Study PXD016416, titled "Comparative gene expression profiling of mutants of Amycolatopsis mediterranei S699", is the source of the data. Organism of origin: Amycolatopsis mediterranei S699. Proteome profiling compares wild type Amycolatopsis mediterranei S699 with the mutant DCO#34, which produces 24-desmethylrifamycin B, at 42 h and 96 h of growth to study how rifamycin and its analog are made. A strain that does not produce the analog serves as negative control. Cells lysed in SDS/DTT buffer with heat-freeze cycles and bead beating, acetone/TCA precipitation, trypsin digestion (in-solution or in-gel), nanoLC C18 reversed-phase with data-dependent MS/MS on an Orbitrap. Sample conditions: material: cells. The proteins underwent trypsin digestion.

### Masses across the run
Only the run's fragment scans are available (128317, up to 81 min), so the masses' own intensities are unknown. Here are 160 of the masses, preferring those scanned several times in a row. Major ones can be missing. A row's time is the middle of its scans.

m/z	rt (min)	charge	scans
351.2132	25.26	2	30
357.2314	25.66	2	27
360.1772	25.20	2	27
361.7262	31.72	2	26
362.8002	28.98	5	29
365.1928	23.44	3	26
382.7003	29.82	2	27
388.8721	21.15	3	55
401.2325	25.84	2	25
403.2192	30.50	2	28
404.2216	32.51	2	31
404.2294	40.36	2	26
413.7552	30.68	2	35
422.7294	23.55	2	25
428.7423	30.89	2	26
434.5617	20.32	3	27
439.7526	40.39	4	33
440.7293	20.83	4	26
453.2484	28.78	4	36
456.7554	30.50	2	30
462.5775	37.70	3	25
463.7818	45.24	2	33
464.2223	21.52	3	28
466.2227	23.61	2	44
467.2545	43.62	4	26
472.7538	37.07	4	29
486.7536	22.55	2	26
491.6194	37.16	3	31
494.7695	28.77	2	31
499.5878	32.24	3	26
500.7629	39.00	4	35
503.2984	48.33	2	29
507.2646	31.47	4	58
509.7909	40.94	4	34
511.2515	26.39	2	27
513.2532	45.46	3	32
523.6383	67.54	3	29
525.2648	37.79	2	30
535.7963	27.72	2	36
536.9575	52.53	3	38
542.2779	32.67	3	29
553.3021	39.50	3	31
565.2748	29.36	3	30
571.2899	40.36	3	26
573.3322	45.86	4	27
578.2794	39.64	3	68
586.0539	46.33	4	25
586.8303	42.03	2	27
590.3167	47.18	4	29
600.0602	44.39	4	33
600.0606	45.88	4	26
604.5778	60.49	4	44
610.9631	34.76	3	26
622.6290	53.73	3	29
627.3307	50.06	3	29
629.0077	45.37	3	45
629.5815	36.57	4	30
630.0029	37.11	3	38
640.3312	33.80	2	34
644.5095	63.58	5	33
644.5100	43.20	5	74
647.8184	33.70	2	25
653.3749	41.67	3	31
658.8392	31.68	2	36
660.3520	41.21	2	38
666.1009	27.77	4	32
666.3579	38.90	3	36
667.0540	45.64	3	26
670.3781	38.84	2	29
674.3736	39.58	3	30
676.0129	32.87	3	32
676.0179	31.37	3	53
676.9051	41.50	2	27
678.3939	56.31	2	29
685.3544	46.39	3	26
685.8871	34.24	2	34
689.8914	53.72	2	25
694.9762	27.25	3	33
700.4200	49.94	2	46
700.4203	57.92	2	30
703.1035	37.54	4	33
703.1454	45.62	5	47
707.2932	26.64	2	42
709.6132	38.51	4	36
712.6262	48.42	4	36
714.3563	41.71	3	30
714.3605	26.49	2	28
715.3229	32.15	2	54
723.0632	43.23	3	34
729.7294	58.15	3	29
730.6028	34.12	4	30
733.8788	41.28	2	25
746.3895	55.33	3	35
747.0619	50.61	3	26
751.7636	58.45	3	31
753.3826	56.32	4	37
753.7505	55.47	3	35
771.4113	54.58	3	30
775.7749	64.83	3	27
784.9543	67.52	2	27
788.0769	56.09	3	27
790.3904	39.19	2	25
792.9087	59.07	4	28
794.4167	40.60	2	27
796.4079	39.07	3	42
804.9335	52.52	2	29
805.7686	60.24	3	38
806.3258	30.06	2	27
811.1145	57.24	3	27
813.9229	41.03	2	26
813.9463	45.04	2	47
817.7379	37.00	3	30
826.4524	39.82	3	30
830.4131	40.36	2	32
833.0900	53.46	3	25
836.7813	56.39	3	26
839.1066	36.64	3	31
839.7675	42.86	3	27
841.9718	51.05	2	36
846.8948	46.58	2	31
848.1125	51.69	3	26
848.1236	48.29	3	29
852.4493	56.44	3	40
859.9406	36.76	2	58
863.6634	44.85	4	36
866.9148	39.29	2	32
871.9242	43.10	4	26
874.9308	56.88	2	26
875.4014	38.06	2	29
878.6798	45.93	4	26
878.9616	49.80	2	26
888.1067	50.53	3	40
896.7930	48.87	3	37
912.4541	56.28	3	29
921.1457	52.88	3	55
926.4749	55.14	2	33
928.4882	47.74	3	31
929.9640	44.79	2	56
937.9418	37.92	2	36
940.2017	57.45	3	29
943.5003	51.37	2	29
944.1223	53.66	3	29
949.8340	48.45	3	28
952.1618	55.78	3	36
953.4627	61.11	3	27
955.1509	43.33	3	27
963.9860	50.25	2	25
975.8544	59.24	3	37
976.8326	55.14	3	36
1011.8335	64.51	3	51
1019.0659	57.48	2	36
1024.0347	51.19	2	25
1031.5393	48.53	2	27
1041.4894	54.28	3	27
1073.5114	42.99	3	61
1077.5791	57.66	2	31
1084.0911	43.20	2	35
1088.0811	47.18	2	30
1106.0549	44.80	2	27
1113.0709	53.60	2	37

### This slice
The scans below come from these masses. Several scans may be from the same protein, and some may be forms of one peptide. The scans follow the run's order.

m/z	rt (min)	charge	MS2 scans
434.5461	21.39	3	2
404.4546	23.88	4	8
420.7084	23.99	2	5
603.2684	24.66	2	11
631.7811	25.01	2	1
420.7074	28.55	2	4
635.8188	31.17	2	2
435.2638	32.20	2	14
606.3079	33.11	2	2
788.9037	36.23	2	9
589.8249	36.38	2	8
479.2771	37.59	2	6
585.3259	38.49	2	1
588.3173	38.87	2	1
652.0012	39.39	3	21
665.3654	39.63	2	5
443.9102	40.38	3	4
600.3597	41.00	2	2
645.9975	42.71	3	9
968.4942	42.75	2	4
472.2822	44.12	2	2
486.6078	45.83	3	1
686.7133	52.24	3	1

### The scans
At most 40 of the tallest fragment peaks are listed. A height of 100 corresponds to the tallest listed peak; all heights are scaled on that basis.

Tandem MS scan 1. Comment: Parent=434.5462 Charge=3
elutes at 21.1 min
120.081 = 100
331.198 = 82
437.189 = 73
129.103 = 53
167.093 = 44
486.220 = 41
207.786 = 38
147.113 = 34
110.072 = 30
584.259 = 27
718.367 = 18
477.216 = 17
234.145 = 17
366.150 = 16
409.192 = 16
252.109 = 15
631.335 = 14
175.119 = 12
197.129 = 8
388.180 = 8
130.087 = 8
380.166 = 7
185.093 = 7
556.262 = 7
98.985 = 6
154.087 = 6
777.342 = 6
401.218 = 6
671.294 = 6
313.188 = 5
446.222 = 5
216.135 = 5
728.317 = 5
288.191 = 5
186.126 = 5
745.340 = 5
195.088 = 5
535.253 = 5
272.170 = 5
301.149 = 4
Peptide matches:
1. H(cam)GGGAFSGKDPSK - 40%
2. (cam)-HGGGAFSGKDPSK - 35%
The peaks do not settle the modification site.
Protein: S-adenosylmethionine synthase (metK, A0A9R0NVA1), if the peptide is right
Fragment matches for the first candidate:
110.072: imm H
120.081: imm F
129.103: y1-H2O
130.087: y1-NH3
147.113: y1
167.093: a1
185.093: internal-PS
186.126: internal-GK
216.135: y2-H2O
234.145: y2
252.109: b2
301.149: internal-GKD
313.188: y3-H2O
331.198: y3
366.150: b4
388.180: internal-SGKD
409.192: a5
437.189: b5
446.222: y4
477.216: b10-H2O²⁺
486.220: b10²⁺
556.262: a6
584.259: b6
631.335: y6
671.294: b7
718.367: y7
728.317: b8

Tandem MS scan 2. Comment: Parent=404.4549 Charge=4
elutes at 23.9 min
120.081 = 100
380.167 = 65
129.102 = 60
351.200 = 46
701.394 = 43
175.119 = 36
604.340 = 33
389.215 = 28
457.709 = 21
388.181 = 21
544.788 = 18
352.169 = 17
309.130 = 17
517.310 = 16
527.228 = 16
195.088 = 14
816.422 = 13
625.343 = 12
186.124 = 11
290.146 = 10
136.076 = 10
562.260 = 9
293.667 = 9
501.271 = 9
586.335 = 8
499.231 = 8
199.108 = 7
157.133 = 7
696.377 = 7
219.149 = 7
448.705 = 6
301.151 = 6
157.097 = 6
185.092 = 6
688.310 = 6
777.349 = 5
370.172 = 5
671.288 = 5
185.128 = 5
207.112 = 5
Peptide matches:
1. HGGGAFSGKDPSKVDR - 99%
Protein: S-adenosylmethionine synthase (metK, A0A9R0NVA1)
Fragment matches:
120.081: imm F
157.097: internal-PS-CO
175.119: y1
185.092: internal-PS
186.124: internal-GK
195.088: b2
290.146: y2
293.667: y5-H2O²⁺
301.151: internal-GKD
309.130: b4
351.200: y6²⁺
380.167: b5
388.181: internal-SGKD
389.215: y3
448.705: b10-H2O²⁺
457.709: b10²⁺
501.271: y9²⁺
517.310: y4
544.788: y10²⁺
586.335: y5-H2O
604.340: y5
671.288: b8
701.394: y6
816.422: y7

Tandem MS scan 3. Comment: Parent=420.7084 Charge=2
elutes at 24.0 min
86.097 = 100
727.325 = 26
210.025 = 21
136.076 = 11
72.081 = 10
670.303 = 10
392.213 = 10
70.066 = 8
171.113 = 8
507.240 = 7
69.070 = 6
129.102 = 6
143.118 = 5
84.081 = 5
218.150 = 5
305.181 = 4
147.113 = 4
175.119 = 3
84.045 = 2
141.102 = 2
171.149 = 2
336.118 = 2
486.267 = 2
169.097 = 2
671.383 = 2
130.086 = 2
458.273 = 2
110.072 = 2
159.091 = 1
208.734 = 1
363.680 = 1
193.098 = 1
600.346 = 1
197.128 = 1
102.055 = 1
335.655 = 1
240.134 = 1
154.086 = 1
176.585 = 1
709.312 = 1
Peptide matches:
1. IGYDSSAK - 99%
Protein: S-adenosylmethionine synthase (metK, A0A9R0NVA1)
Fragment matches:
84.081: imm K-NH3
86.097: imm L/I
129.102: y1-H2O
130.086: y1-NH3
136.076: imm Y
143.118: a2
147.113: y1
171.113: b2
218.150: y2
305.181: y3
335.655: y6²⁺
336.118: internal-GYD
392.213: y4
507.240: y5
670.303: y6
709.312: y7-H2O
727.325: y7

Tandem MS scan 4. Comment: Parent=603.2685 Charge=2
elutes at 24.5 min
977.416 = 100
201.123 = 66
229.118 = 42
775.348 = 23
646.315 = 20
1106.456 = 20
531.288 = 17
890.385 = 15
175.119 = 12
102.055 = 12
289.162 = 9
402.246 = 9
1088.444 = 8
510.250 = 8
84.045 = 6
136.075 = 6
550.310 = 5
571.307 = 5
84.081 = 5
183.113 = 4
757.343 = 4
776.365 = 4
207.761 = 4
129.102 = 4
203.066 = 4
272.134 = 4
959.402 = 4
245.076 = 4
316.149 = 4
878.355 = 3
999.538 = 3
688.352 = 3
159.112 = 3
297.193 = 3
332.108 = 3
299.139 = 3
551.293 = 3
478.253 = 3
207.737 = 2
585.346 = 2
Peptide matches:
1. VESDEDEINR - 99%
Protein: S-adenosylmethionine synthase (metK, A0A9R0NVA1)
Fragment matches:
84.045: imm E-H2O
102.055: imm E
175.119: y1
201.123: a2
203.066: internal-SD
229.118: b2
245.076: internal-DE
272.134: y2-NH3
289.162: y2
316.149: b3
332.108: internal-ESD
402.246: y3
531.288: y4
646.315: y5
757.343: y6-H2O
890.385: y7
959.402: y8-H2O
977.416: y8
1088.444: y9-H2O
1106.456: y9

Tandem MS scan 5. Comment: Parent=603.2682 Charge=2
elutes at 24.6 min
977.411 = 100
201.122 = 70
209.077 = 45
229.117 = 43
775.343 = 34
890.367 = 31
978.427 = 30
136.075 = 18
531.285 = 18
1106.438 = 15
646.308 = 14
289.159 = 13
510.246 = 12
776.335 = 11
The same precursor as scan 4 and at about the same time. Shared peaks include scan 4's b2, y2, y4, y5, y7, y8 and y9.
Peptide matches:
1. VESDEDEINR - 99%
Protein: S-adenosylmethionine synthase (metK, A0A9R0NVA1)
Fragment matches:
201.122: a2
229.117: b2
289.159: y2
531.285: y4
646.308: y5
775.343: y6
890.367: y7
977.411: y8
1106.438: y9

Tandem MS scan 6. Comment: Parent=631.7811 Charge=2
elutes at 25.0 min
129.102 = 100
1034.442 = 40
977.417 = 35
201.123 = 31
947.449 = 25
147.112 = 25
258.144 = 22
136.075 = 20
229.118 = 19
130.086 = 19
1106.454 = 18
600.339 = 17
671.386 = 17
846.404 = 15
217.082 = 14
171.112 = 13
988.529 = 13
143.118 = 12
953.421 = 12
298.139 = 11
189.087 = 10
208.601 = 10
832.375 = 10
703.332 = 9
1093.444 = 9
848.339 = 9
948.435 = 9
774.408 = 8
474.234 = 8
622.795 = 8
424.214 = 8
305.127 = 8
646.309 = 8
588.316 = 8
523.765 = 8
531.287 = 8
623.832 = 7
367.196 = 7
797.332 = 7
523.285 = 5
Peptide matches:
1. VESDED(cam)EINR - 20%
2. VESDE(cam)DEINR - 15%
3. VESDEDE(cam)INR - 5%
The peaks do not settle the modification site.
Protein: S-adenosylmethionine synthase (metK, A0A9R0NVA1), if the peptide is right
Fragment matches for the first candidate:
201.123: a2
229.118: b2
298.139: b3-H2O
531.287: y4
703.332: y5
832.375: y6
1034.442: y8

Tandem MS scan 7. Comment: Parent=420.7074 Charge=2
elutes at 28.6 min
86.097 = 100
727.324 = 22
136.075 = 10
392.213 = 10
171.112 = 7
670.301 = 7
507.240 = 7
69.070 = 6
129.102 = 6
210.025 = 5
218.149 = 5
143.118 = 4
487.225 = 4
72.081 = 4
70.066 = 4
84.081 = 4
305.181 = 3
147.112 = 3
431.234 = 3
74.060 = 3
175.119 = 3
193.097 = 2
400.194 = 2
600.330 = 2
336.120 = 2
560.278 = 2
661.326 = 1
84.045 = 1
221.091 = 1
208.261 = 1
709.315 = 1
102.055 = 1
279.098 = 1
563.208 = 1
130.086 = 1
The same precursor as scan 3, but 5 min later. Shared peaks include scan 3's b2, y1, y2, y3, y4, y5, y6 and y7.
Peptide matches:
1. IGYDSSAK - 99%
Protein: S-adenosylmethionine synthase (metK, A0A9R0NVA1)
Fragment matches:
84.081: imm K-NH3
86.097: imm L/I
129.102: y1-H2O
130.086: y1-NH3
136.075: imm Y
143.118: a2
147.112: y1
171.112: b2
193.097: internal-GY-CO
218.149: y2
221.091: internal-GY
279.098: internal-YD
305.181: y3
336.120: internal-GYD
392.213: y4
507.240: y5
670.301: y6
709.315: y7-H2O
727.324: y7

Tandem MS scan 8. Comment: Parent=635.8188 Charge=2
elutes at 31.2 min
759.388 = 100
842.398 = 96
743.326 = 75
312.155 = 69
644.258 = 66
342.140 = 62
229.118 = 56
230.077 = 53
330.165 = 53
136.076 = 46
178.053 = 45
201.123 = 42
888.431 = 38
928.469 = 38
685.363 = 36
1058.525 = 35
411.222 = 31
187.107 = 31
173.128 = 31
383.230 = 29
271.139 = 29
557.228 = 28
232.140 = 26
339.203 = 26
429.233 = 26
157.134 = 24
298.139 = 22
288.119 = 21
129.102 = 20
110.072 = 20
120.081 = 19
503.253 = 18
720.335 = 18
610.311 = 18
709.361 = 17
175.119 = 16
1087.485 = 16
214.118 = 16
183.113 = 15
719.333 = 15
Peptide matches:
1. LDTVVVSSQHAD - 99%
Protein: S-adenosylmethionine synthase (metK, A0A9R0NVA1)
Fragment matches:
110.072: imm H
187.107: internal-VS
201.123: a2
229.118: b2
312.155: b3-H2O
330.165: b3
342.140: y3
411.222: b4-H2O
429.233: b4
557.228: y5
644.258: y6
743.326: y7
842.398: y8

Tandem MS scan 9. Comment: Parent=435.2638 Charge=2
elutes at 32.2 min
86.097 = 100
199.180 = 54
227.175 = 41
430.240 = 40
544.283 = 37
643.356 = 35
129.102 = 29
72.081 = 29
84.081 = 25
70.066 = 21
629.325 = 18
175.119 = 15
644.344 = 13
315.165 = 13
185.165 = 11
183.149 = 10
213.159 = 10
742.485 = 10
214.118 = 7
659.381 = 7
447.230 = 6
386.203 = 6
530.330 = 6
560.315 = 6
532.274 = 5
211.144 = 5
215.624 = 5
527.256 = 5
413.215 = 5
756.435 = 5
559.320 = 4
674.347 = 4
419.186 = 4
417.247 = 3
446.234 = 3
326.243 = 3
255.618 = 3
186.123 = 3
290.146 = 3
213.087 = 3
Peptide matches:
1. LLVNPTGR - 99%
Protein: S-adenosylmethionine synthase (metK, A0A9R0NVA1)
Fragment matches:
70.066: imm P
72.081: imm V
86.097: imm L/I
175.119: y1
185.165: internal-LV-CO
186.123: internal-VN-CO
199.180: a2
213.159: internal-LV
214.118: internal-VN
215.624: y4²⁺
227.175: b2
326.243: b3
413.215: y4-NH3
430.240: y4
527.256: y5-NH3
544.283: y5
643.356: y6
756.435: y7

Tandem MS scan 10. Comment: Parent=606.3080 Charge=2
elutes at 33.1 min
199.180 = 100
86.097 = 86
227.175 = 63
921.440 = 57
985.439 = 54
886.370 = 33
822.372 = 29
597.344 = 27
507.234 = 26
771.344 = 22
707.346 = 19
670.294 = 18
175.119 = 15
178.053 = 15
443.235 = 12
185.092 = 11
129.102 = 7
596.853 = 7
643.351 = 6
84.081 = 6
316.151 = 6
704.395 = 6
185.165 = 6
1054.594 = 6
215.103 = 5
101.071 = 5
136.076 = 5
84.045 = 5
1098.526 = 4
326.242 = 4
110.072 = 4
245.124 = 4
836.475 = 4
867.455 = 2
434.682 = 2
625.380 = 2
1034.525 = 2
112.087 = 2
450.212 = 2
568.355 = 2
Peptide matches:
1. IIVDTYGGM(ox)AR - 99%
Protein: S-adenosylmethionine synthase (metK, A0A9R0NVA1)
Fragment matches:
86.097: imm L/I
112.087: imm R-NH3
136.076: imm Y
175.119: y1
199.180: a2
215.103: internal-VD
227.175: b2
316.151: internal-VDT
326.242: b3
434.682: y8-H2O²⁺
443.235: y5-CH4SO
450.212: y4
507.234: y5
670.294: y6
707.346: y7-CH4SO
771.344: y7
822.372: y8-CH4SO
886.370: y8
921.440: y9-CH4SO
985.439: y9
1034.525: y10-CH4SO
1098.526: y10
Likely co-fragmented peptide: RLNALGPGGLSR (2+, m/z 605.86): b5 568.355, b6 625.380, y7 643.351, b9 836.475, y11 1054.594

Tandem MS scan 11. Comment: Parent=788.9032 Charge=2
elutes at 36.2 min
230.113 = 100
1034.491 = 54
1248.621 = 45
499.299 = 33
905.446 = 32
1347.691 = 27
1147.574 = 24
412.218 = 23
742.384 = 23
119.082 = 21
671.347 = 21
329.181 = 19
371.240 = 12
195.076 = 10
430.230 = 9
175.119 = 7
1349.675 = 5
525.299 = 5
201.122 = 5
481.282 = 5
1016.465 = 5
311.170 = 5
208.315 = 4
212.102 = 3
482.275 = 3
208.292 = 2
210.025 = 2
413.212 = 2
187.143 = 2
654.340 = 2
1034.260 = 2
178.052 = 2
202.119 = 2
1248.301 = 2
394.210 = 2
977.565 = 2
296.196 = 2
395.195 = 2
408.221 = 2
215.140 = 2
Peptide matches:
1. TQVTIEYAGDQPVR - 99%
Protein: S-adenosylmethionine synthase (metK, A0A9R0NVA1)
Fragment matches:
175.119: y1
187.143: internal-TI-CO
201.122: internal-VT
202.119: a2
212.102: b2-H2O
215.140: internal-TI
230.113: b2
311.170: b3-H2O
329.181: b3
371.240: y3
412.218: b4-H2O
430.230: b4
482.275: y4-NH3
499.299: y4
525.299: b5-H2O
654.340: b6-H2O
671.347: y6
742.384: y7
905.446: y8
1034.491: y9
1147.574: y10
1248.621: y11
1347.691: y12

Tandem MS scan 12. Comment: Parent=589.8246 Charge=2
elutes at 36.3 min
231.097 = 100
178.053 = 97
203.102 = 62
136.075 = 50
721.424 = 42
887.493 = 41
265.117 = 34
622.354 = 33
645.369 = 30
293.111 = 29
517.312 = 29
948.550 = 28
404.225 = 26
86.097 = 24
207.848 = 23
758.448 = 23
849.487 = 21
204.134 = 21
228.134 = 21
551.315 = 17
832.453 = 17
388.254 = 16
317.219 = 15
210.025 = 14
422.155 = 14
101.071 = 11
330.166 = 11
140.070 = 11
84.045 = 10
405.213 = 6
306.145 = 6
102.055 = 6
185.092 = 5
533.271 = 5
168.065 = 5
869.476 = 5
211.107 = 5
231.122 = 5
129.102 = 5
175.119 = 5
Peptide matches:
1. TEVQVAYAIGK - 99%
Protein: S-adenosylmethionine synthase (metK, A0A9R0NVA1)
Fragment matches:
84.045: imm E-H2O
86.097: imm L/I
101.071: imm Q
102.055: imm E
129.102: y1-H2O
136.075: imm Y
203.102: a2
204.134: y2
228.134: internal-VQ
231.097: b2
306.145: internal-AYA
317.219: y3
330.166: b3
388.254: y4
405.213: internal-VAYA
551.315: y5
622.354: y6
721.424: y7
832.453: y8-NH3
849.487: y8
948.550: y9
Likely co-fragmented peptide: YEELQITAGR (2+, m/z 590.30): y1 175.119, b2 293.111, y4 404.225, b3 422.155, y5 517.312, y6 645.369, y7 758.448, y8 887.493

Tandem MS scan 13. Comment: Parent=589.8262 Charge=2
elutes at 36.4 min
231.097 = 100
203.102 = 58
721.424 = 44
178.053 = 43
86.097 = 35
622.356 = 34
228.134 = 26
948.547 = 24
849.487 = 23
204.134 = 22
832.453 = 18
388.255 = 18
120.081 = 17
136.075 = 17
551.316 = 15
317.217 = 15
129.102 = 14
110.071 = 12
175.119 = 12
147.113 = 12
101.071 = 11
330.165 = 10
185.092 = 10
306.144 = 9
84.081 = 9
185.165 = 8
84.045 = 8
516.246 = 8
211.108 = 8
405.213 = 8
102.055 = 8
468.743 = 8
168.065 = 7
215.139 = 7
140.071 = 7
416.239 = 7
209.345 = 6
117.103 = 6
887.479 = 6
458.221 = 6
Same precursor as scan 12 and at about the same time. The peaks in common include scan 12's y2, y3, y4, y5, y6, y7, y8 and y9.
Peptide matches:
1. TEVQVAYAIGK - 99%
Protein: S-adenosylmethionine synthase (metK, A0A9R0NVA1)
Fragment matches:
84.045: imm E-H2O
84.081: imm K-NH3
86.097: imm L/I
101.071: imm Q
102.055: imm E
129.102: y1-H2O
136.075: imm Y
147.113: y1
203.102: a2
204.134: y2
228.134: internal-VQ
231.097: b2
306.144: internal-AYA
317.217: y3
330.165: b3
388.255: y4
405.213: internal-VAYA
458.221: b4
551.316: y5
622.356: y6
721.424: y7
832.453: y8-NH3
849.487: y8
948.547: y9

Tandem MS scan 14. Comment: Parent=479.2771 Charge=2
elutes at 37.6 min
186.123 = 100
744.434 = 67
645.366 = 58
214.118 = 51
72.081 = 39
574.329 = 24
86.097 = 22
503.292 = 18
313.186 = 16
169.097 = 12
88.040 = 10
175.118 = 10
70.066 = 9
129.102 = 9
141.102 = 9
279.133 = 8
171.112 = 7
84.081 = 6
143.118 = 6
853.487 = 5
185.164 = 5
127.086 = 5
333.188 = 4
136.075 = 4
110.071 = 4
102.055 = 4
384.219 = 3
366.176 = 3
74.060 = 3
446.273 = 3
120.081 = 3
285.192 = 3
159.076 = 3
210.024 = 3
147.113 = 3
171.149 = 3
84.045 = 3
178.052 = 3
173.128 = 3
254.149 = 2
Peptide matches:
1. NVVAAGLASR - 99%
Protein: S-adenosylmethionine synthase (metK, A0A9R0NVA1)
Fragment matches:
72.081: imm V
86.097: imm L/I
143.118: internal-VA-CO
159.076: internal-AS
171.112: internal-VA
175.118: y1
186.123: a2
214.118: b2
285.192: a3
313.186: b3
333.188: y3
384.219: b4
446.273: y4
503.292: y5
574.329: y6
645.366: y7
744.434: y8

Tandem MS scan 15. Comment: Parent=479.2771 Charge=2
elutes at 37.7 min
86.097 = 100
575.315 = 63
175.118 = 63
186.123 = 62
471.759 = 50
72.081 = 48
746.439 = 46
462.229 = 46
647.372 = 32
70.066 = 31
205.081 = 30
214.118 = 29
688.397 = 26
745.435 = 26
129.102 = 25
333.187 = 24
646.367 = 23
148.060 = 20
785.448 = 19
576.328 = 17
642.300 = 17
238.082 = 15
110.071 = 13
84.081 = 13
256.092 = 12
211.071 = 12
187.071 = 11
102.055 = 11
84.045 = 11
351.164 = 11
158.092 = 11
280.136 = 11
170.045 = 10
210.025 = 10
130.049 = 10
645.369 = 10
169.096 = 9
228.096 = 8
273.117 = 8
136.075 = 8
The same precursor as scan 14 and at about the same time. The peaks in common include scan 14's b2, y1, y3 and y7.
Peptide matches:
1. NVVAAGLASR - 90%
Protein: S-adenosylmethionine synthase (metK, A0A9R0NVA1)
Fragment matches:
72.081: imm V
86.097: imm L/I
158.092: y1-NH3
175.118: y1
186.123: a2
214.118: b2
333.187: y3
645.369: y7

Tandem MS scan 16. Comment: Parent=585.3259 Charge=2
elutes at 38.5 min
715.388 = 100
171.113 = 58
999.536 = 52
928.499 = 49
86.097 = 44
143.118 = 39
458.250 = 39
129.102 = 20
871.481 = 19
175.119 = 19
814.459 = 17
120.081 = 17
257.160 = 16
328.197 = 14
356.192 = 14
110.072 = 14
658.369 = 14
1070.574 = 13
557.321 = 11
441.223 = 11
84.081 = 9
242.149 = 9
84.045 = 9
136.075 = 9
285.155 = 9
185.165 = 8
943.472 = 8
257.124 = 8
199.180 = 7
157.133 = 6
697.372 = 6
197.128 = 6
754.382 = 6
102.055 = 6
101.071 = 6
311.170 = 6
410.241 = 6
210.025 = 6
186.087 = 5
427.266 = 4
Peptide matches:
1. VAAGGVGTVPWR - 99%
Protein: Carbon-monoxide dehydrogenase medium subunit (RAM_15465, A0A9R0NVX3)
Fragment matches:
143.118: a2
171.113: b2
175.119: y1
186.087: internal-AGG
197.128: internal-VP
242.149: b3
257.124: internal-AAGG
285.155: internal-AGGV
328.197: a5
356.192: b5
441.223: y3-NH3
458.250: y3
557.321: y4
658.369: y5
697.372: y6-H2O
715.388: y6
814.459: y7
871.481: y8
928.499: y9
999.536: y10
1070.574: y11

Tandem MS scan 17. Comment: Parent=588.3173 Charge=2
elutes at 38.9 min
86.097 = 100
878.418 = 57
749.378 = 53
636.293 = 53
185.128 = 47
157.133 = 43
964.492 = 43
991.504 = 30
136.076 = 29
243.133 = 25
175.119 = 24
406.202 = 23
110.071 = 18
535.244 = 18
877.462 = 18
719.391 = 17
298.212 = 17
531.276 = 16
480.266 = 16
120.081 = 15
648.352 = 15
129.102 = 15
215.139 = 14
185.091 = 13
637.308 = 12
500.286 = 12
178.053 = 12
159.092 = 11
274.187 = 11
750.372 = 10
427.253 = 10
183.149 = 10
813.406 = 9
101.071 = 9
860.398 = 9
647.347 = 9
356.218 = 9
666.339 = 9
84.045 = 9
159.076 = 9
Peptide matches:
1. ALLELTEGSSR - 99%
Protein: Carbon-monoxide dehydrogenase medium subunit (RAM_15465, A0A9R0NVX3)
Fragment matches:
84.045: imm E-H2O
86.097: imm L/I
157.133: a2
175.119: y1
185.128: b2
215.139: internal-LT
243.133: internal-LE
298.212: b3
356.218: internal-LLE
406.202: y4
427.253: b4
535.244: y5
636.293: y6
749.378: y7
878.418: y8
991.504: y9

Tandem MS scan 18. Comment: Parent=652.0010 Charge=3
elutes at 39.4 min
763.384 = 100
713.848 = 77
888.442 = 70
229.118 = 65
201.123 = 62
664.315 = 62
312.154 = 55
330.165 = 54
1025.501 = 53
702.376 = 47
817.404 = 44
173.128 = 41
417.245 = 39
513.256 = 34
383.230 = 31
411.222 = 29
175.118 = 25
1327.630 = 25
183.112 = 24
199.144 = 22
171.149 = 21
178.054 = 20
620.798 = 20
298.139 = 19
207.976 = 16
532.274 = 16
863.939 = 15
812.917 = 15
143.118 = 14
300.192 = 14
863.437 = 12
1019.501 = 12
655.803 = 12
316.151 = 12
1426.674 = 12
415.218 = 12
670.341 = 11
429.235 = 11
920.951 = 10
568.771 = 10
Against scan 8, this peptide measures about 683.36 Da heavier. Shared peaks include scan 8's b2, b3 and b4. Shifted by that mass: scan 8's y3 to 1025.501 (y9 here), y6 to 1327.630 (y12 here).
Peptide matches:
1. LDTVVVSSQHADGIDLER - 99%
Protein: S-adenosylmethionine synthase (metK, A0A9R0NVA1)
Fragment matches:
171.149: internal-VV-CO
175.118: y1
199.144: internal-VV
201.123: a2
229.118: b2
298.139: internal-DTV-H2O
300.192: internal-TVV
312.154: b3-H2O
316.151: internal-DTV
330.165: b3
411.222: b4-H2O
415.218: internal-DTVV
417.245: y3
429.235: b4
513.256: y9²⁺
532.274: y4
568.771: y10-NH3²⁺
620.798: y11²⁺
655.803: y12-NH3²⁺
664.315: y12²⁺
702.376: y6
713.848: y13²⁺
763.384: y14²⁺
812.917: y15²⁺
817.404: y7
863.437: y16²⁺
863.939: y16²⁺ isotope
888.442: y8
920.951: y17²⁺
1025.501: y9
1327.630: y12

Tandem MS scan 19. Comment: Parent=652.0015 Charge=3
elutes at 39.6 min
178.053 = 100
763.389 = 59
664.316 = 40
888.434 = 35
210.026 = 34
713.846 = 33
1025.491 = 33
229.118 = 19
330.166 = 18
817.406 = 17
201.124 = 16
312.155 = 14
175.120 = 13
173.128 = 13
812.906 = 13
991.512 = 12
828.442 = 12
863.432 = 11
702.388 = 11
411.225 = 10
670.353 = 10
The same precursor as scan 18 and at about the same time. The peaks in common include that scan's y7, y8, y9, y12²⁺, y13²⁺, y14²⁺, y15²⁺ and y16²⁺.
Peptide matches:
1. LDTVVVSSQHADGIDLER - 99%
Protein: S-adenosylmethionine synthase (metK, A0A9R0NVA1)
Fragment matches:
175.120: y1
201.124: a2
229.118: b2
312.155: b3-H2O
330.166: b3
411.225: b4-H2O
664.316: y12²⁺
702.388: y6
713.846: y13²⁺
763.389: y14²⁺
812.906: y15²⁺
817.406: y7
863.432: y16²⁺
888.434: y8
1025.491: y9

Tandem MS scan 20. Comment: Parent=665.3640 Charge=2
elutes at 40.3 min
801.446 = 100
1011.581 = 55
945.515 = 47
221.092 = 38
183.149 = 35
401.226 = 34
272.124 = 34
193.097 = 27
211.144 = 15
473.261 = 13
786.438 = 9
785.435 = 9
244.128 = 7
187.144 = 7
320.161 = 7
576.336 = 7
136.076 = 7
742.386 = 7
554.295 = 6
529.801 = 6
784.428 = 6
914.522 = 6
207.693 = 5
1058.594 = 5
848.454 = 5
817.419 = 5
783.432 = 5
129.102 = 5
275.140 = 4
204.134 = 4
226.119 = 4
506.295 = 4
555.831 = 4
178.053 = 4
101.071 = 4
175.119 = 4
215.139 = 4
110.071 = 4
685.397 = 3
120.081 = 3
Peptide matches:
1. DGVLPYLRPDGK - 99%
Protein: S-adenosylmethionine synthase (metK, A0A9R0NVA1)
Fragment matches:
129.102: y1-H2O
136.076: imm Y
204.134: y2
244.128: a3
272.124: b3
473.261: y8²⁺
506.295: b9²⁺
529.801: y9²⁺
554.295: y5-H2O
685.397: y6
742.386: internal-PYLRPD
848.454: y7
914.522: b8
945.515: y8
1011.581: b9
1058.594: y9

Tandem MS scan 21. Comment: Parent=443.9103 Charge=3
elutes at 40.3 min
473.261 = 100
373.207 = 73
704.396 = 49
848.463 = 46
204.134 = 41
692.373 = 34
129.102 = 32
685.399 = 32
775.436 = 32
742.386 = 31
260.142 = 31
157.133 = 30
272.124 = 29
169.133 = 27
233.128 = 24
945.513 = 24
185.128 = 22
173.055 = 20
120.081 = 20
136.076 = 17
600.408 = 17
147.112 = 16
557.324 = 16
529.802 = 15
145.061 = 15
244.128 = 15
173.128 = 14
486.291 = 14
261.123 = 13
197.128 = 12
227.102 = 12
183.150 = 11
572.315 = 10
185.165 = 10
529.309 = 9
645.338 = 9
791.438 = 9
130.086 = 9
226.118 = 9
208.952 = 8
The same neutral mass as scan 20, at another charge and at about the same time. Shared peaks include scan 20's b3, y2, y6, y7, y8, y8²⁺ and y9²⁺.
Peptide matches:
1. DGVLPYLRPDGK - 99%
Protein: S-adenosylmethionine synthase (metK, A0A9R0NVA1)
Fragment matches:
129.102: y1-H2O
130.086: y1-NH3
136.076: imm Y
145.061: a2
147.112: y1
173.055: b2
204.134: y2
233.128: internal-PY-CO
244.128: a3
261.123: internal-PY
272.124: b3
473.261: y8²⁺
529.802: y9²⁺
572.315: y5
685.399: y6
742.386: internal-PYLRPD
848.463: y7
945.513: y8
Likely co-fragmented peptide: IAFALPEK (2+, m/z 444.76): b2 185.128, y3 373.207, y4 486.291, y6 704.396, y7 775.436

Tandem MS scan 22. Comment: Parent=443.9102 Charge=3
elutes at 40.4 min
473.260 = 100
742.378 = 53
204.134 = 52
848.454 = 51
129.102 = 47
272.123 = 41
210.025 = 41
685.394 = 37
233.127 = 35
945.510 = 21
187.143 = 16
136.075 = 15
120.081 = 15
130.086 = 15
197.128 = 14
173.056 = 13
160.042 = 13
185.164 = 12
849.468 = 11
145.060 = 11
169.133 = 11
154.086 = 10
Same precursor as scan 21 and at about the same time. The peaks in common include scan 21's b2, b3, y2, y6, y7, y8 and y8²⁺.
Peptide matches:
1. DGVLPYLRPDGK - 99%
Protein: S-adenosylmethionine synthase (metK, A0A9R0NVA1)
Fragment matches:
129.102: y1-H2O
130.086: y1-NH3
136.075: imm Y
145.060: a2
173.056: b2
204.134: y2
272.123: b3
473.260: y8²⁺
685.394: y6
848.454: y7
945.510: y8

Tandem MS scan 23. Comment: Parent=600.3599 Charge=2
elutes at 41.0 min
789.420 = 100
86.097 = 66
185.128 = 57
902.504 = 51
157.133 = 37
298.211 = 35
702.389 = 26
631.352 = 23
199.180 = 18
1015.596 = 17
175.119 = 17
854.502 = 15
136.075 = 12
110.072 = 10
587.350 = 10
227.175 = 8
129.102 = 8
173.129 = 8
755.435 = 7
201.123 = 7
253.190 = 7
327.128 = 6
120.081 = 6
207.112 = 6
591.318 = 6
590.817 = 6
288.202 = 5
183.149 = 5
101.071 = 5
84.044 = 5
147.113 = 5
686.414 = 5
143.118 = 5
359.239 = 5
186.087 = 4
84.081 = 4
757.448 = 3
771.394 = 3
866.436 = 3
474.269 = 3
Peptide matches:
1. ALLLSASQQLR - 99%
Protein: Carbon-monoxide dehydrogenase medium subunit (RAM_15465, A0A9R0NVX3)
Fragment matches:
84.044: imm Q-NH3
86.097: imm L/I
101.071: imm Q
157.133: a2
173.129: internal-LS-CO
175.119: y1
185.128: b2
199.180: internal-LL-CO
201.123: internal-LS
227.175: internal-LL
288.202: y2
298.211: b3
631.352: y5
702.389: y6
789.420: y7
902.504: y8
1015.596: y9
Likely co-fragmented peptide: QTDPAVLDALR (2+, m/z 599.82): y3 359.239, y4 474.269, y5 587.350, y6 686.414

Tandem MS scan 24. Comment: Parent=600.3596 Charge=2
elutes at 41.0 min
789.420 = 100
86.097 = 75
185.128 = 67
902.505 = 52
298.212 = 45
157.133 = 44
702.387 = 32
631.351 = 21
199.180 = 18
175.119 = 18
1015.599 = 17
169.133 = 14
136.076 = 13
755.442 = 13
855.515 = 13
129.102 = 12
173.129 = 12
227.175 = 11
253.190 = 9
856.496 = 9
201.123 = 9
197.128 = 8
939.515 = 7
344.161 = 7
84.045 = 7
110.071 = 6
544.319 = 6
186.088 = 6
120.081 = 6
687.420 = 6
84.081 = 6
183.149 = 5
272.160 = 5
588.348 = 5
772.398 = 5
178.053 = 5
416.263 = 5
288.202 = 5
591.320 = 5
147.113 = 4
The same precursor as scan 23 and at about the same time. The peaks in common include scan 23's b2, b3, y1, y2, y5, y6, y7 and y8.
Peptide matches:
1. ALLLSASQQLR - 99%
Protein: Carbon-monoxide dehydrogenase medium subunit (RAM_15465, A0A9R0NVX3)
Fragment matches:
84.045: imm Q-NH3
86.097: imm L/I
157.133: a2
173.129: internal-LS-CO
175.119: y1
185.128: b2
199.180: internal-LL-CO
201.123: internal-LS
227.175: internal-LL
272.160: internal-LSA
288.202: y2
298.212: b3
416.263: y3
544.319: y4
631.351: y5
702.387: y6
772.398: y7-NH3
789.420: y7
902.505: y8

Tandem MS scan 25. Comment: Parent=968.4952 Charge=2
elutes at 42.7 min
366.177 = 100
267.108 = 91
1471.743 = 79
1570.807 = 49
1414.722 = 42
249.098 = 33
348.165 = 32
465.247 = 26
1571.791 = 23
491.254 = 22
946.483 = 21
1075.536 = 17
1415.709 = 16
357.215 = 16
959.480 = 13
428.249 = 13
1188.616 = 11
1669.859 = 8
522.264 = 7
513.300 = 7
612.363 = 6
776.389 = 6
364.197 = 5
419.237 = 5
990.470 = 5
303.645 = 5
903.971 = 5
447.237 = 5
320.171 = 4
Peptide matches:
1. EHVVGPELEGLGIDTSGAR - 99%
Protein: S-adenosylmethionine synthase (metK, A0A9R0NVA1)
Fragment matches:
249.098: b2-H2O
267.108: b2
348.165: b3-H2O
366.177: b3
447.237: b4-H2O
465.247: b4
491.254: y5
522.264: b5
776.389: y8
903.971: y18²⁺
946.483: y10
959.480: precursor-H2O²⁺
990.470: b9
1075.536: y11
1188.616: y12
1414.722: y14
1471.743: y15
1570.807: y16
1669.859: y17

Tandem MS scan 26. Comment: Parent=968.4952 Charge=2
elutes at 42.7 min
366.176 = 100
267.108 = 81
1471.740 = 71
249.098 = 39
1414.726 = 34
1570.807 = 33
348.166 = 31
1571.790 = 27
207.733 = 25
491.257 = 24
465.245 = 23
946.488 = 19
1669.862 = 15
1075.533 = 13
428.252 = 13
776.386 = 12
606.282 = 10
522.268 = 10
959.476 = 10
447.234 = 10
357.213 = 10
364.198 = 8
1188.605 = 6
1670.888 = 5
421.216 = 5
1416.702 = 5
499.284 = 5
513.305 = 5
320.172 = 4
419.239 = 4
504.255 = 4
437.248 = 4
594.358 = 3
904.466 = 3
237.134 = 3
Same precursor as scan 25 and at about the same time. Recurring here: scan 25's y8, y10, y11, y12, y14, y15, y16 and y17.
Peptide matches:
1. EHVVGPELEGLGIDTSGAR - 99%
Protein: S-adenosylmethionine synthase (metK, A0A9R0NVA1)
Fragment matches:
237.134: internal-HV
249.098: b2-H2O
267.108: b2
348.166: b3-H2O
366.176: b3
437.248: a4
447.234: b4-H2O
465.245: b4
491.257: y5
504.255: b5-H2O
522.268: b5
606.282: y6
776.386: y8
946.488: y10
959.476: precursor-H2O²⁺
1075.533: y11
1188.605: y12
1414.726: y14
1471.740: y15
1570.807: y16
1669.862: y17

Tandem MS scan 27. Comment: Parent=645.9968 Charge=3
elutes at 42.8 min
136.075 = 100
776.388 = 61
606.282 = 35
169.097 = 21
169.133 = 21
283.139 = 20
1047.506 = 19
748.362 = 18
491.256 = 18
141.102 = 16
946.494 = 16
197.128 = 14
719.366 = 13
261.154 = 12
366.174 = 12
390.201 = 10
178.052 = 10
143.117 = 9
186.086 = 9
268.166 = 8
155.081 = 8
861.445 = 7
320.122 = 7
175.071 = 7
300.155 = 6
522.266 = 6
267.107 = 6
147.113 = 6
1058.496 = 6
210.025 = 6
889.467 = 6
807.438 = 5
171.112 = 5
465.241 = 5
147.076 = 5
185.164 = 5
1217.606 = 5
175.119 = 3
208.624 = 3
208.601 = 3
Same neutral mass as scan 25, at another charge and at about the same time. Shared peaks include that scan's b2, b3, b4, b5, y5, y8 and y10.
Peptide matches:
1. EHVVGPELEGLGIDTSGAR - 99%
Protein: S-adenosylmethionine synthase (metK, A0A9R0NVA1)
Fragment matches:
143.117: internal-GL-CO
155.081: internal-GP
171.112: internal-GL
175.119: y1
267.107: b2
300.155: internal-LEG
366.174: b3
465.241: b4
491.256: y5
522.266: b5
606.282: y6
719.366: y7
748.362: b7
776.388: y8
861.445: b8
889.467: y9
946.494: y10
1047.506: b10
1217.606: b12

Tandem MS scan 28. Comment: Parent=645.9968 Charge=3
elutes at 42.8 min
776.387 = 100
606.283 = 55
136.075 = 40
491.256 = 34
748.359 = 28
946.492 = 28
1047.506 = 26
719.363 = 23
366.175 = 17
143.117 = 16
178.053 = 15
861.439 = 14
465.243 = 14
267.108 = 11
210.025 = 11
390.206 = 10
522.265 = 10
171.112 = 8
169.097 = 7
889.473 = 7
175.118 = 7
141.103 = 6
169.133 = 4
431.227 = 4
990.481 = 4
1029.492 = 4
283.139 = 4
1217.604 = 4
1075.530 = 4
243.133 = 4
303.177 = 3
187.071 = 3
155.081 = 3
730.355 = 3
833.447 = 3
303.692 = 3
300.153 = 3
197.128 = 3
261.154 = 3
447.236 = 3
The same precursor as scan 27 and at about the same time. Recurring here: that scan's b12, y1, y5, y6, y7, y8, y9 and y10.
Peptide matches:
1. EHVVGPELEGLGIDTSGAR - 99%
Protein: S-adenosylmethionine synthase (metK, A0A9R0NVA1)
Fragment matches:
143.117: internal-GL-CO
155.081: internal-GP
171.112: internal-GL
175.118: y1
187.071: internal-EG
243.133: internal-EL
267.108: b2
300.153: internal-LEG
303.177: y3
366.175: b3
390.206: y4
431.227: b8²⁺
447.236: b4-H2O
465.243: b4
491.256: y5
522.265: b5
606.283: y6
719.363: y7
730.355: b7-H2O
748.359: b7
776.387: y8
833.447: a8
861.439: b8
889.473: y9
946.492: y10
990.481: b9
1029.492: b10-H2O
1047.506: b10
1075.530: y11
1217.604: b12

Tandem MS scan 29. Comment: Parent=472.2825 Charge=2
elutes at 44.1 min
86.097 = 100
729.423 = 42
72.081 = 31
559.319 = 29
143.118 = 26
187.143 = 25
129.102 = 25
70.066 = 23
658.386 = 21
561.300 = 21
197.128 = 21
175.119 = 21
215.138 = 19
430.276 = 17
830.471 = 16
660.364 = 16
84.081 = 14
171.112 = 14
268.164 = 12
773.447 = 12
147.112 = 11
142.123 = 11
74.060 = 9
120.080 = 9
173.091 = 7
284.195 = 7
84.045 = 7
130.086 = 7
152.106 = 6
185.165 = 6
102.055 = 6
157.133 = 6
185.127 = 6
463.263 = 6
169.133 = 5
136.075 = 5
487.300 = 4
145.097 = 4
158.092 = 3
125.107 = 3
Peptide matches:
1. LTAVEAALR - 99%
Protein: Carbon-monoxide dehydrogenase medium subunit (RAM_15465, A0A9R0NVX3)
Fragment matches:
72.081: imm V
74.060: imm T
84.045: imm E-H2O
86.097: imm L/I
102.055: imm E
143.118: internal-AV-CO
145.097: internal-TA-CO
157.133: internal-AL-CO
158.092: y1-NH3
171.112: internal-AV
173.091: internal-TA
175.119: y1
185.127: internal-AL
187.143: a2
197.128: b2-H2O
215.138: b2
268.164: b3-H2O
430.276: y4
559.319: y5
658.386: y6
729.423: y7
830.471: y8

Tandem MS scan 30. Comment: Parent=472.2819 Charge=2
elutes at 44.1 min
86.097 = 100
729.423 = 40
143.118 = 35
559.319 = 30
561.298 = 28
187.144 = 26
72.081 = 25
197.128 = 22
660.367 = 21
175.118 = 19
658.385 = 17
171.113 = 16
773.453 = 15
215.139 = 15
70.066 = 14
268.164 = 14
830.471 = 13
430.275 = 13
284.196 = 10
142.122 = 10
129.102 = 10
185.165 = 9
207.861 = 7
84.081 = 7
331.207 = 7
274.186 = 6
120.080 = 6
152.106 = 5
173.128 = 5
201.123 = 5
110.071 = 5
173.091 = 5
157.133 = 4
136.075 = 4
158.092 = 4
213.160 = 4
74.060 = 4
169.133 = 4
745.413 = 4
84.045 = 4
The same precursor as scan 29 and at about the same time. Shared peaks include that scan's b2, y1, y4, y5, y6, y7 and y8.
Peptide matches:
1. LTAVEAALR - 99%
Protein: Carbon-monoxide dehydrogenase medium subunit (RAM_15465, A0A9R0NVX3)
Fragment matches:
72.081: imm V
74.060: imm T
84.045: imm E-H2O
86.097: imm L/I
143.118: internal-AV-CO
158.092: y1-NH3
171.113: internal-AV
173.091: internal-TA
175.118: y1
187.144: a2
197.128: b2-H2O
215.139: b2
268.164: b3-H2O
430.275: y4
559.319: y5
658.385: y6
729.423: y7
830.471: y8

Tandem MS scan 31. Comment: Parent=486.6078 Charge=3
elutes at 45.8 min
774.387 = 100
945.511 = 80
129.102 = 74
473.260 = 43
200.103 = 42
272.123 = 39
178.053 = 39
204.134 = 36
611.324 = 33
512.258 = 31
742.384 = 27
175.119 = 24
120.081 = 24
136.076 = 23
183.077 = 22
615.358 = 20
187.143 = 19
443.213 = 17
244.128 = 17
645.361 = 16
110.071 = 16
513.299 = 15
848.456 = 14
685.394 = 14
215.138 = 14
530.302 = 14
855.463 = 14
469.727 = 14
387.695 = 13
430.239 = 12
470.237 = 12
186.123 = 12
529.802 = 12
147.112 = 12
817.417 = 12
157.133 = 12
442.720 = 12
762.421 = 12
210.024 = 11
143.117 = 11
Relative to scan 20, this peptide measures about 128.09 Da heavier. The peaks in common include that scan's y2, y6, y7, y8, y8²⁺ and y9²⁺.
Peptide matches:
1. KDGVLPYLRPDGK - 99%
Protein: S-adenosylmethionine synthase (metK, A0A9R0NVA1)
Fragment matches:
129.102: y1-H2O
136.076: imm Y
147.112: y1
186.123: y2-H2O
204.134: y2
244.128: b2
272.123: internal-DGV
473.260: y8²⁺
513.299: b5
529.802: y9²⁺
530.302: y9²⁺ isotope
685.394: y6
742.384: internal-PYLRPD
848.456: y7
945.511: y8

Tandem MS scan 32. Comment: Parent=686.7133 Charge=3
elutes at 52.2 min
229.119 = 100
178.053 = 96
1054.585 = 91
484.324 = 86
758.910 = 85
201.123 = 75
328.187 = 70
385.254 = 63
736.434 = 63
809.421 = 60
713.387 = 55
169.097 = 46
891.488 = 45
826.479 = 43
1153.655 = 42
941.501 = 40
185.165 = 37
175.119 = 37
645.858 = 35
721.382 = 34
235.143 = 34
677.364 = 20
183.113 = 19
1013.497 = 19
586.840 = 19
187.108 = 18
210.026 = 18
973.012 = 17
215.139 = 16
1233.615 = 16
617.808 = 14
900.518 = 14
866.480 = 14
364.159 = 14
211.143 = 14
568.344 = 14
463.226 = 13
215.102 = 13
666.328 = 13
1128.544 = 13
Peptide matches:
1. LDVLTPEHVLDINDVPLR - 99%
Protein: Carbon-monoxide dehydrogenase medium subunit (RAM_15465, A0A9R0NVX3)
Fragment matches:
175.119: y1
187.108: internal-DV-CO
201.123: a2
211.143: internal-PL
215.102: internal-DV
215.139: internal-LT
229.119: b2
328.187: b3
364.159: internal-PEH
385.254: y3
463.226: internal-PEHV
484.324: y4
645.858: y11²⁺
713.387: y6
721.382: b13-H2O²⁺
758.910: y13²⁺
809.421: y14²⁺
826.479: y7
941.501: y8
973.012: y17²⁺
1054.585: y9
1153.655: y10

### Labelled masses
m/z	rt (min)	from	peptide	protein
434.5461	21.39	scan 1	H(cam)GGGAFSGKDPSK (only a guess)	metK, if the peptide is right
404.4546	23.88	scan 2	HGGGAFSGKDPSKVDR	metK
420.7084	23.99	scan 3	IGYDSSAK	metK
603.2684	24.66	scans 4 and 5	VESDEDEINR	metK
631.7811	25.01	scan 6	VESDED(cam)EINR (only a guess)	metK, if the peptide is right
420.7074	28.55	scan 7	IGYDSSAK	metK
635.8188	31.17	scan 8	LDTVVVSSQHAD	metK
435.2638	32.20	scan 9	LLVNPTGR	metK
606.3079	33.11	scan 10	IIVDTYGGM(ox)AR	metK
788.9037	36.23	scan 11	TQVTIEYAGDQPVR	metK
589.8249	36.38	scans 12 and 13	TEVQVAYAIGK	metK
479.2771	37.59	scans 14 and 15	NVVAAGLASR	metK
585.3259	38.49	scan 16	VAAGGVGTVPWR	Carbon-monoxide dehydrogenase medium subunit (A0A9R0NVX3)
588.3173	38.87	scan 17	ALLELTEGSSR	Carbon-monoxide dehydrogenase medium subunit (A0A9R0NVX3)
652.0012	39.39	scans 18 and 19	LDTVVVSSQHADGIDLER	metK
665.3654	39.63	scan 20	DGVLPYLRPDGK	metK
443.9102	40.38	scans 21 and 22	DGVLPYLRPDGK	metK
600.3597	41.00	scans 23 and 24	ALLLSASQQLR	Carbon-monoxide dehydrogenase medium subunit (A0A9R0NVX3)
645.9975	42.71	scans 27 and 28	EHVVGPELEGLGIDTSGAR	metK
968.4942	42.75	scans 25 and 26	EHVVGPELEGLGIDTSGAR	metK
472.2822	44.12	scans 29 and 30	LTAVEAALR	Carbon-monoxide dehydrogenase medium subunit (A0A9R0NVX3)
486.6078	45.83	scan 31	KDGVLPYLRPDGK	metK
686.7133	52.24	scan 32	LDVLTPEHVLDINDVPLR	Carbon-monoxide dehydrogenase medium subunit (A0A9R0NVX3)

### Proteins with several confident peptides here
- Scans 2, 3, 4, 5, 7, 8, 9, 10, 11, 12, 13, 14, 15, 18, 19, 20, 21, 22, 25, 26, 27, 28 and 31: 13 peptides of S-adenosylmethionine synthase (metK, A0A9R0NVA1). These scans cover residues 66-73, 105-114, 154-198, 206-232, 249-275 and 287-307 of its 387 residues. Scans 1 and 6 may belong here too.
- Scans 16, 17, 23, 24, 29, 30 and 32: 5 peptides of Carbon-monoxide dehydrogenase medium subunit (RAM_15465, A0A9R0NVX3). These scans cover residues 35-52, 84-94, 250-270 and 310-320 of its 320 residues.